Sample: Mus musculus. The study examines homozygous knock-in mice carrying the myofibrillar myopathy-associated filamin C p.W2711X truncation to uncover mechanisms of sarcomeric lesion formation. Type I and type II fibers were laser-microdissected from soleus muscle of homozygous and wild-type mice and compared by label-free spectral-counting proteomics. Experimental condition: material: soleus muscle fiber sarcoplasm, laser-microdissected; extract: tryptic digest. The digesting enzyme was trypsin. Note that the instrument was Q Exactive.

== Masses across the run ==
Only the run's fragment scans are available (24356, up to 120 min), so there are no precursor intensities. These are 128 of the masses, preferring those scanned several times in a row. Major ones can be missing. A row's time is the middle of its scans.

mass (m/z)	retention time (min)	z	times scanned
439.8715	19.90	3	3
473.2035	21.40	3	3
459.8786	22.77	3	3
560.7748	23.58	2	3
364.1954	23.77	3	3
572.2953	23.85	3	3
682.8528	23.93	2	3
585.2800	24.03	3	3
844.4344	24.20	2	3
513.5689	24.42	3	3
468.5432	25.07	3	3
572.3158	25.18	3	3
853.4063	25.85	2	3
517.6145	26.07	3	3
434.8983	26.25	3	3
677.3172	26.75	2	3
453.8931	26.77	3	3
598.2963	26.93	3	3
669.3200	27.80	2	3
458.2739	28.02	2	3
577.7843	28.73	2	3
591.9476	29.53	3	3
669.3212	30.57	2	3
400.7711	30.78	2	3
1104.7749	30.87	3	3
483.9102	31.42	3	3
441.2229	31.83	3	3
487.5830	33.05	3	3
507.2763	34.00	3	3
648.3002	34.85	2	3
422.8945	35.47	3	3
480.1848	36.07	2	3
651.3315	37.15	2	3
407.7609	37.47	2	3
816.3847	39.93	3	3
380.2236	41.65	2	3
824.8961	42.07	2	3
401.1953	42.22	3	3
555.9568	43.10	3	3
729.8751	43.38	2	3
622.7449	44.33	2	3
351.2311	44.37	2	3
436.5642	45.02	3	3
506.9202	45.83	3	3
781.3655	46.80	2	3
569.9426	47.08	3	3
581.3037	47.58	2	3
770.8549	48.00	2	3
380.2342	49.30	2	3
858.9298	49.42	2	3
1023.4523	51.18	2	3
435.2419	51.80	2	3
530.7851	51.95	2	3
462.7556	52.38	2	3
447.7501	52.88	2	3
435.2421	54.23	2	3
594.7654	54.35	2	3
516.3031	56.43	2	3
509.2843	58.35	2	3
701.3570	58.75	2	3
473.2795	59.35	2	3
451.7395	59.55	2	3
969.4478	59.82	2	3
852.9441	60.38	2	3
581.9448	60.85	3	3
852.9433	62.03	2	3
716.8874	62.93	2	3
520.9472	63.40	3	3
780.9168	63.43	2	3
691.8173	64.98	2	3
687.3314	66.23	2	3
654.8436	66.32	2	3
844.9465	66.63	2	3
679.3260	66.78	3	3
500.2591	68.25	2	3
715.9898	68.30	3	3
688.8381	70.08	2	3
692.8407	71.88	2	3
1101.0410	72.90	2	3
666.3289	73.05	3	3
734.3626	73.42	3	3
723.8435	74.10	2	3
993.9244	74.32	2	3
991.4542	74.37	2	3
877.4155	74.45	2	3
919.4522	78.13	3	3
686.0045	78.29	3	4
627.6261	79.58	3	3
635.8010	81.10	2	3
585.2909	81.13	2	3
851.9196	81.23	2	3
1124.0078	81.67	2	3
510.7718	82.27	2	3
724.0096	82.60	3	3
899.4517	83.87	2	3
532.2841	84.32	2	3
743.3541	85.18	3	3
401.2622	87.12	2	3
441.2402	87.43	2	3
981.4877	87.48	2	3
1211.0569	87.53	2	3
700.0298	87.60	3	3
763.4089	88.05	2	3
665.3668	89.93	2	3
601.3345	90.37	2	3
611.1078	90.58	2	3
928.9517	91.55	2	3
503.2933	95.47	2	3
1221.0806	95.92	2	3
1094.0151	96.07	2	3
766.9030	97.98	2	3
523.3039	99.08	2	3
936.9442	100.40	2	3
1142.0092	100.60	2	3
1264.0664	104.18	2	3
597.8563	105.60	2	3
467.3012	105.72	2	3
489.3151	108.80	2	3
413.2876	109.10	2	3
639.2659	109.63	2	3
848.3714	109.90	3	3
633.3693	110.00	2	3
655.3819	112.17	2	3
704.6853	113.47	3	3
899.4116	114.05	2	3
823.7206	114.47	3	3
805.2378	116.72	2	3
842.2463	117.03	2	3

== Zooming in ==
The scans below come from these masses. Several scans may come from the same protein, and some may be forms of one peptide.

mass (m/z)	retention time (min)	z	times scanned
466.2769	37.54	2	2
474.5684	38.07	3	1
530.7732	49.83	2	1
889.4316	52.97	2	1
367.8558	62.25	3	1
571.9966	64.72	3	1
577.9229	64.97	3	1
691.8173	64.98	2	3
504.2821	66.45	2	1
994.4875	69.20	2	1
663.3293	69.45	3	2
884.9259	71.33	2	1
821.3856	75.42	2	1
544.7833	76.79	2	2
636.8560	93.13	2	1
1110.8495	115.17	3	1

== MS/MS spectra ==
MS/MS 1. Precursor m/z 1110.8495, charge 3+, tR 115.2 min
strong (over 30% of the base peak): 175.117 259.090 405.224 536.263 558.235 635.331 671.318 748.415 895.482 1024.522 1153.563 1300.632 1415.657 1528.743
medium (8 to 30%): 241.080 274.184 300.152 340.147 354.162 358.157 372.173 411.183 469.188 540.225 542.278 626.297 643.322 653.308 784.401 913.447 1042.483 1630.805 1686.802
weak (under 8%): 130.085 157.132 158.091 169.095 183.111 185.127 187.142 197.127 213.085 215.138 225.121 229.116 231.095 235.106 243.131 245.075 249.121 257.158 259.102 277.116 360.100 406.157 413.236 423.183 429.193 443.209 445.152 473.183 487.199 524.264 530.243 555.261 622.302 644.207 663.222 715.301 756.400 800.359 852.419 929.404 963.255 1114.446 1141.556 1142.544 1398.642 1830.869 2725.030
Candidates, best first:
#1 EELDAIIEEVDEDGSGTIDFEEFLVMMVR	high
Matched peaks:
m/z 175.117: y1
m/z 274.184: y2
m/z 405.224: y3
m/z 536.263: y4
m/z 635.331: y5
m/z 748.415: y6
m/z 895.482: y7
m/z 1024.522: y8
m/z 1153.563: y9
m/z 1300.632: y10
m/z 1415.657: y11
m/z 1528.743: y12
m/z 1686.802: y14
m/z 1830.869: y16
m/z 259.090: b2
m/z 372.173: b3
m/z 487.199: b4
m/z 558.235: b5
m/z 671.318: b6
m/z 784.401: b7
m/z 913.447: b8
m/z 1042.483: b9
m/z 1141.556: b10
m/z 158.091: y1-NH3
m/z 257.158: y2-NH3
m/z 1398.642: y11-NH3
m/z 241.080: b2-H2O
m/z 354.162: b3-H2O
m/z 469.188: b4-H2O
m/z 540.225: b5-H2O
m/z 653.308: b6-H2O
m/z 231.095: a2
m/z 530.243: a5
m/z 643.322: a6
m/z 157.132: int. AI-CO
m/z 185.127: int. AI
m/z 187.142: int. TI-CO
m/z 197.127: int. TI-H2O
m/z 215.138: int. TI
m/z 225.121: int. EL-H2O
m/z 229.116: int. LD
m/z 243.131: int. EL
m/z 245.075: int. DE
m/z 249.121: int. FE-CO
m/z 277.116: int. FE
m/z 300.152: int. LDA
m/z 340.147: int. ELD-H2O
m/z 358.157: int. ELD
m/z 360.100: int. DED
m/z 406.157: int. FEE
m/z 413.236: int. LDAI
m/z 429.193: int. ELDA
m/z 473.183: int. EEVD

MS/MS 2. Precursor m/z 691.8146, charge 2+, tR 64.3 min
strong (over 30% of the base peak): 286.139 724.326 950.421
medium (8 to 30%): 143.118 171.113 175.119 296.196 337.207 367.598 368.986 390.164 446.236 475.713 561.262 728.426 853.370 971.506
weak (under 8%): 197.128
Candidates, best first:
#1 GLDFPEYDGVDR	high
Matched peaks:
m/z 175.119: y1
m/z 446.236: y4
m/z 561.262: y5
m/z 724.326: y6
m/z 853.370: y7
m/z 950.421: y8
m/z 475.713: y8(2+)
m/z 171.113: b2
m/z 286.139: b3
m/z 143.118: a2
m/z 390.164: int. PEY

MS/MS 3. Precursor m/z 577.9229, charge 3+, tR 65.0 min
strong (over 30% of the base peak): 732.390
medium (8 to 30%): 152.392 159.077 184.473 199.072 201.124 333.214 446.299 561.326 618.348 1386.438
Candidates, best first:
#1 AAFDM[+15.9949]FDADGGGDISVK	fairly high
Matched peaks:
m/z 333.214: y3
m/z 446.299: y4
m/z 561.326: y5
m/z 618.348: y6
m/z 732.390: y8
m/z 201.124: int. IS

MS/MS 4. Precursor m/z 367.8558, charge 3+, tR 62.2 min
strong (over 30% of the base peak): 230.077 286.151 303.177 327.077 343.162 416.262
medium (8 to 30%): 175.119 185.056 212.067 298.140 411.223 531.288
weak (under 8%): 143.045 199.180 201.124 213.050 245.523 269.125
Candidates, best first:
#1 DNLIDDLQR	high
Matched peaks:
m/z 175.119: y1
m/z 303.177: y2
m/z 416.262: y3
m/z 531.288: y4
m/z 230.077: b2
m/z 343.162: b3
m/z 286.151: y2-NH3
m/z 212.067: b2-H2O
m/z 213.050: b2-NH3

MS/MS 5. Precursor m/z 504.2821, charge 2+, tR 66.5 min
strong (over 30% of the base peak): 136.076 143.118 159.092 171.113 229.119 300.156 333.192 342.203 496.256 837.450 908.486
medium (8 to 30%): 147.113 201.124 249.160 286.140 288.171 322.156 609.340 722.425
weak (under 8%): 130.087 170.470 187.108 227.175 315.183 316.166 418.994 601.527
Candidates, best first:
#1 VADLLYWK	high
Matched peaks:
m/z 147.113: y1
m/z 333.192: y2
m/z 496.256: y3
m/z 609.340: y4
m/z 722.425: y5
m/z 837.450: y6
m/z 908.486: y7
m/z 171.113: b2
m/z 286.140: b3
m/z 130.087: y1-NH3
m/z 315.183: y2-H2O
m/z 316.166: y2-NH3
m/z 143.118: a2
m/z 201.124: int. DL-CO
m/z 227.175: int. LL
m/z 229.119: int. DL
m/z 300.156: int. ADL
m/z 342.203: int. DLL
m/z 136.076: Imm-Y
m/z 159.092: Imm-W

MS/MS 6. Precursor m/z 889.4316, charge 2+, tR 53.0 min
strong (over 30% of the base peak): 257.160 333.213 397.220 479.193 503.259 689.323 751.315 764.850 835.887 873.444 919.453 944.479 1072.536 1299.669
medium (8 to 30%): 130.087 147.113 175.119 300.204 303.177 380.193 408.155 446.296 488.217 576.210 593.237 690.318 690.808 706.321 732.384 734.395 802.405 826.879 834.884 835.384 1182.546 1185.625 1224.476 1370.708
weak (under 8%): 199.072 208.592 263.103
Candidates, best first:
#1 KQC[+47.9847]ANLQAAIADAEQR	medium
Matched peaks:
m/z 175.119: y1
m/z 303.177: y2
m/z 503.259: y4
m/z 689.323: y6
m/z 802.405: y7
m/z 873.444: y8
m/z 944.479: y9
m/z 1072.536: y10
m/z 1185.625: y11
m/z 1299.669: y12
m/z 1370.708: y13
m/z 257.160: b2
m/z 408.155: b3
m/z 479.193: b4
m/z 593.237: b5
m/z 706.321: b6
m/z 576.210: b5-NH3

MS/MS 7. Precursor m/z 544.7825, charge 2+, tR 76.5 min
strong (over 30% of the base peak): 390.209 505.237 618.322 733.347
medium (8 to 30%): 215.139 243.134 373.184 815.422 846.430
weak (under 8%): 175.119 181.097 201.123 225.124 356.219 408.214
Candidates, best first:
#1 LEILDDSQR	low
#2 LIELDDSQR	very low
Matched peaks under the best match:
m/z 175.119: y1
m/z 390.209: y3
m/z 505.237: y4
m/z 733.347: y6
m/z 846.430: y7
m/z 243.134: b2
m/z 356.219: b3
m/z 373.184: y3-NH3
m/z 225.124: b2-H2O
m/z 215.139: a2

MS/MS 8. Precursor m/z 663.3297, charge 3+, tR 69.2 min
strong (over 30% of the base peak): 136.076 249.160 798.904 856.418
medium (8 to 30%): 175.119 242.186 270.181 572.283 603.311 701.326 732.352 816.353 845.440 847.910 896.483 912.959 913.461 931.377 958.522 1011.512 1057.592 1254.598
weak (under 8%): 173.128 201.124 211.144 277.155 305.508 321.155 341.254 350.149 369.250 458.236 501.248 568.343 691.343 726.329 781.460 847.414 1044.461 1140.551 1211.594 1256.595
Candidates, best first:
#1 YLDSVRPLLDDEAYYR	high
Matched peaks:
m/z 175.119: y1
m/z 501.248: y3
m/z 572.283: y4
m/z 701.326: y5
m/z 816.353: y6
m/z 931.377: y7
m/z 1044.461: y8
m/z 1254.598: y10
m/z 798.904: y13(2+)
m/z 856.418: y14(2+)
m/z 912.959: y15(2+)
m/z 277.155: b2
m/z 321.155: y2-NH3
m/z 847.414: y14-H2O(2+)
m/z 847.910: y14-NH3(2+)
m/z 249.160: a2
m/z 211.144: int. PL
m/z 458.236: int. DSVR
m/z 136.076: Imm-Y
m/z 913.461: y15(2+) 13C

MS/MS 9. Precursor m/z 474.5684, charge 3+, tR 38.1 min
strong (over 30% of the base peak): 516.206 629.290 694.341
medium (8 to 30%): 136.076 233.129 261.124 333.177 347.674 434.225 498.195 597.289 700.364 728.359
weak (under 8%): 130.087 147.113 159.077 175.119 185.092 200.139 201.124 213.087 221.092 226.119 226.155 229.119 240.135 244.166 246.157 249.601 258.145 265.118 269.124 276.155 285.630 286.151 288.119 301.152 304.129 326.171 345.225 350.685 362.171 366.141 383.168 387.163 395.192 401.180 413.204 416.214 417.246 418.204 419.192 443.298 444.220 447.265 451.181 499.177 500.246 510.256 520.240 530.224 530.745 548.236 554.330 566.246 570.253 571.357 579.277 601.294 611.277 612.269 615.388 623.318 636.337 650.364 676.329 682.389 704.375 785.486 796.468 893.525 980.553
Candidates, best first:
#1 ERDDLVPYTGEK	high
Matched peaks:
m/z 147.113: y1
m/z 276.155: y2
m/z 333.177: y3
m/z 434.225: y4
m/z 597.289: y5
m/z 694.341: y6
m/z 347.674: y6(2+)
m/z 286.151: b2
m/z 401.180: b3
m/z 516.206: b4
m/z 629.290: b5
m/z 728.359: b6
m/z 130.087: y1-NH3
m/z 258.145: y2-H2O
m/z 416.214: y4-H2O
m/z 579.277: y5-H2O
m/z 676.329: y6-H2O
m/z 269.124: b2-NH3
m/z 383.168: b3-H2O
m/z 498.195: b4-H2O
m/z 499.177: b4-NH3
m/z 249.601: b4-H2O(2+)
m/z 611.277: b5-H2O
m/z 612.269: b5-NH3
m/z 601.294: a5
m/z 700.364: a6
m/z 159.077: int. TG
m/z 201.124: int. DL-CO
m/z 229.119: int. DL
m/z 233.129: int. PY-CO
m/z 261.124: int. PY
m/z 265.118: int. YT
m/z 288.119: int. TGE
m/z 362.171: int. PYT
m/z 387.163: int. RDD
m/z 419.192: int. PYTG
m/z 451.181: int. YTGE
m/z 500.246: int. RDDL
m/z 548.236: int. PYTGE
m/z 136.076: Imm-Y

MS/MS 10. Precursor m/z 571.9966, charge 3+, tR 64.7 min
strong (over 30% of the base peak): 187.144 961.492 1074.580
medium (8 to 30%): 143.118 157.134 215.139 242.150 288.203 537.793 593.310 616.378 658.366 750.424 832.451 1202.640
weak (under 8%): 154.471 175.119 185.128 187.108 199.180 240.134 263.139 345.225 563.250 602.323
Candidates, best first:
#1 TLAILQIESEKAELR	high
Matched peaks:
m/z 175.119: y1
m/z 288.203: y2
m/z 616.378: y5
m/z 832.451: y7
m/z 961.492: y8
m/z 1074.580: y9
m/z 537.793: y9(2+)
m/z 1202.640: y10
m/z 658.366: y11(2+)
m/z 750.424: y13(2+)
m/z 215.139: b2
m/z 593.310: y10-NH3(2+)
m/z 187.144: a2
m/z 157.134: int. LA-CO
m/z 185.128: int. LA
m/z 242.150: int. LQ

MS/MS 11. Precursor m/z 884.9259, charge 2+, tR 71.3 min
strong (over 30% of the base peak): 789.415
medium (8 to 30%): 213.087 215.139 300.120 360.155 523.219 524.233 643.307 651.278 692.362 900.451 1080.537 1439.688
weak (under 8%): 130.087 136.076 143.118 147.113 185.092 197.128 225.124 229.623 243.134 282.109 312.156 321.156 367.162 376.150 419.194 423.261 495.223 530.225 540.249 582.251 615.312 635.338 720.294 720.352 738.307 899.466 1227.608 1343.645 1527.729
Candidates, best first:
#1 ELSPDFYQPGPDYIK	high
Matched peaks:
m/z 147.113: y1
m/z 423.261: y3
m/z 635.338: y5
m/z 692.362: y6
m/z 789.415: y7
m/z 1080.537: y9
m/z 1227.608: y10
m/z 1439.688: y12
m/z 720.352: y12(2+)
m/z 243.134: b2
m/z 130.087: y1-NH3
m/z 899.466: y8-H2O
m/z 900.451: y8-NH3
m/z 225.124: b2-H2O
m/z 312.156: b3-H2O
m/z 524.233: b5-H2O
m/z 215.139: a2
m/z 185.092: int. SP
m/z 213.087: int. PD
m/z 282.109: int. SPD-H2O
m/z 300.120: int. SPD
m/z 360.155: int. PDF
m/z 367.162: int. PGPD
m/z 376.150: int. PDY
m/z 523.219: int. PDFY
m/z 530.225: int. PGPDY
m/z 643.307: int. PGPDYI
m/z 651.278: int. PDFYQ
m/z 136.076: Imm-Y

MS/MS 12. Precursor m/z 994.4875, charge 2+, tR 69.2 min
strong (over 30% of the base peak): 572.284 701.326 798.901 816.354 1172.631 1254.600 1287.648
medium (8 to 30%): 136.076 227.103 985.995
The same neutral mass as scan 8, at another charge and at about the same time. Shared peaks include that scan's y4, y5, y6, y10 and y13(2+).
Candidates, best first:
#1 YLDSVRPLLDDEAYYR	fairly high
Matched peaks:
m/z 572.284: y4
m/z 701.326: y5
m/z 816.354: y6
m/z 1254.600: y10
m/z 798.901: y13(2+)
m/z 1172.631: b10
m/z 1287.648: b11
m/z 136.076: Imm-Y

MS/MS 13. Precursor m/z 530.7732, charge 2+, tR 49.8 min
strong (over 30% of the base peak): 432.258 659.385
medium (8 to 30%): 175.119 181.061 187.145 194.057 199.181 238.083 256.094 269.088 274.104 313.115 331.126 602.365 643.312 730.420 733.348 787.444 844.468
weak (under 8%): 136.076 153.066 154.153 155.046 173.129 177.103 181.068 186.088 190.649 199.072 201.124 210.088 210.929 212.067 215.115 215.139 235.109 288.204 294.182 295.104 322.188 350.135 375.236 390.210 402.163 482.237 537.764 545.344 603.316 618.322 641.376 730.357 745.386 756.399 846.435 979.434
Candidates, best first:
#1 [+27.9949]-TSGGAGGLGSLR	medium
#2 TS[+27.9949]GGAGGLGSLR	very low
#3 T[+27.9949]SGGAGGLGSLR	very low
Matched peaks under the best match:
m/z 175.119: y1
m/z 288.204: y2
m/z 375.236: y3
m/z 432.258: y4
m/z 545.344: y5
m/z 602.365: y6
m/z 659.385: y7
m/z 730.420: y8
m/z 787.444: y9
m/z 844.468: y10
m/z 274.104: b3
m/z 331.126: b4
m/z 402.163: b5
m/z 641.376: y7-H2O
m/z 199.072: b2-H2O
m/z 256.094: b3-H2O
m/z 313.115: b4-H2O
m/z 173.129: int. SL-CO
m/z 186.088: int. GGA
m/z 201.124: int. SL

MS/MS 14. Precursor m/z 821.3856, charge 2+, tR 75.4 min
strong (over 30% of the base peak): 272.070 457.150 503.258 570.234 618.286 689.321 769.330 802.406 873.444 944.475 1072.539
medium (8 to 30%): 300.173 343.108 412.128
Candidates, best first:
#1 [-17.0265]-QC[+57.0215]ANLQAAIADAEQR	high
Matched peaks:
m/z 503.258: y4
m/z 618.286: y5
m/z 689.321: y6
m/z 802.406: y7
m/z 873.444: y8
m/z 944.475: y9
m/z 1072.539: y10
m/z 272.070: b2
m/z 343.108: b3
m/z 457.150: b4
m/z 570.234: b5
m/z 769.330: b7

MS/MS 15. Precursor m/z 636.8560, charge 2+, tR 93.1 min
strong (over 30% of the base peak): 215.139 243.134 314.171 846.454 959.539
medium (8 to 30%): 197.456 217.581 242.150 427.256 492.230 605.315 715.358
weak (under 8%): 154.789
Candidates, best first:
#1 [+27.9949]-TLAILQIESEK	fairly high
Matched peaks:
m/z 492.230: y4
m/z 605.315: y5
m/z 846.454: y7
m/z 959.539: y8
m/z 243.134: b2
m/z 314.171: b3
m/z 427.256: b4
m/z 715.358: y6-H2O
m/z 215.139: a2
m/z 242.150: int. LQ

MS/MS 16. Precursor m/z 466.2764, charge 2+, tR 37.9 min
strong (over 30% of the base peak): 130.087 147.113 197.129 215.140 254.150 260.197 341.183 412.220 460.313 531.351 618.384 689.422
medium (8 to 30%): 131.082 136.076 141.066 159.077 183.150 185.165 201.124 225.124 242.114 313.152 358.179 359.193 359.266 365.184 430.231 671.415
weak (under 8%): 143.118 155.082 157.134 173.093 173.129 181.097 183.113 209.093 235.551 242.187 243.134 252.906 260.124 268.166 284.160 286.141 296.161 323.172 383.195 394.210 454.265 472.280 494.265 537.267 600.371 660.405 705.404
Candidates, best first:
#1 ELASATVIK	high
Matched peaks:
m/z 147.113: y1
m/z 260.197: y2
m/z 359.266: y3
m/z 460.313: y4
m/z 531.351: y5
m/z 618.384: y6
m/z 689.422: y7
m/z 243.134: b2
m/z 130.087: y1-NH3
m/z 242.187: y2-H2O
m/z 600.371: y6-H2O
m/z 671.415: y7-H2O
m/z 225.124: b2-H2O
m/z 296.161: b3-H2O
m/z 383.195: b4-H2O
m/z 215.140: a2
m/z 131.082: int. AS-CO
m/z 141.066: int. AS-H2O
m/z 155.082: int. AT-H2O
m/z 159.077: int. AS
m/z 173.093: int. AT
m/z 173.129: int. TV-CO
m/z 183.113: int. TV-H2O
m/z 201.124: int. TV
m/z 242.114: int. SAT-H2O
m/z 260.124: int. SAT
m/z 359.193: int. SATV

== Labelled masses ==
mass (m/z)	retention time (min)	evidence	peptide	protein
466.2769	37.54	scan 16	ELASATVIK	Apool
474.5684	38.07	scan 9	ERDDLVPYTGEK	Tmod4
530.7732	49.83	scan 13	[+27.9949]-TSGGAGGLGSLR (site uncertain)	Des
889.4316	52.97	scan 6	KQC[+47.9847]ANLQAAIADAEQR (uncertain)	KRT6A of Homo sapiens (or a close relative), a contaminant, if the peptide is right
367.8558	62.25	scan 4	DNLIDDLQR	Des
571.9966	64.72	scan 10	TLAILQIESEKAELR	Ndufb5
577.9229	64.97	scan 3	AAFDM[+15.9949]FDADGGGDISVK	Tnnc2
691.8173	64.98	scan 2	GLDFPEYDGVDR	Casq1
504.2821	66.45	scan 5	VADLLYWK	Rtn2
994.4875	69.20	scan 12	YLDSVRPLLDDEAYYR	Cpt1b
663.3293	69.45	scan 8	YLDSVRPLLDDEAYYR	Cpt1b
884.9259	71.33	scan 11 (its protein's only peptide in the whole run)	ELSPDFYQPGPDYIK	Jph1 (rests on one peptide)
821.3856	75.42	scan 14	[-17.0265]-QC[+57.0215]ANLQAAIADAEQR	KRT6A of Homo sapiens (or a close relative), a contaminant
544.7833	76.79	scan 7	LEILDDSQR (only a guess)	-
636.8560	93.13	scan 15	[+27.9949]-TLAILQIESEK	Ndufb5
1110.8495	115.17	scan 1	EELDAIIEEVDEDGSGTIDFEEFLVMMVR	Tnnc2

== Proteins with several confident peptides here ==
- Scans 1 and 3: 2 peptides of Troponin C, skeletal muscle (Tnnc2, P20801). These scans cover residues 22-38 and 54-82 of its 160 residues.
- Scans 4 and 13: 2 peptides of Desmin (Des, P31001). These scans cover residues 59-70 and 180-188 of its 469 residues.
- Scans 10 and 15: 2 peptides of NADH dehydrogenase [ubiquinone] 1 beta subcomplex subunit 5, mitochondrial (Ndufb5, Q9CQH3). These scans cover residues 136-150 of its 189 residues.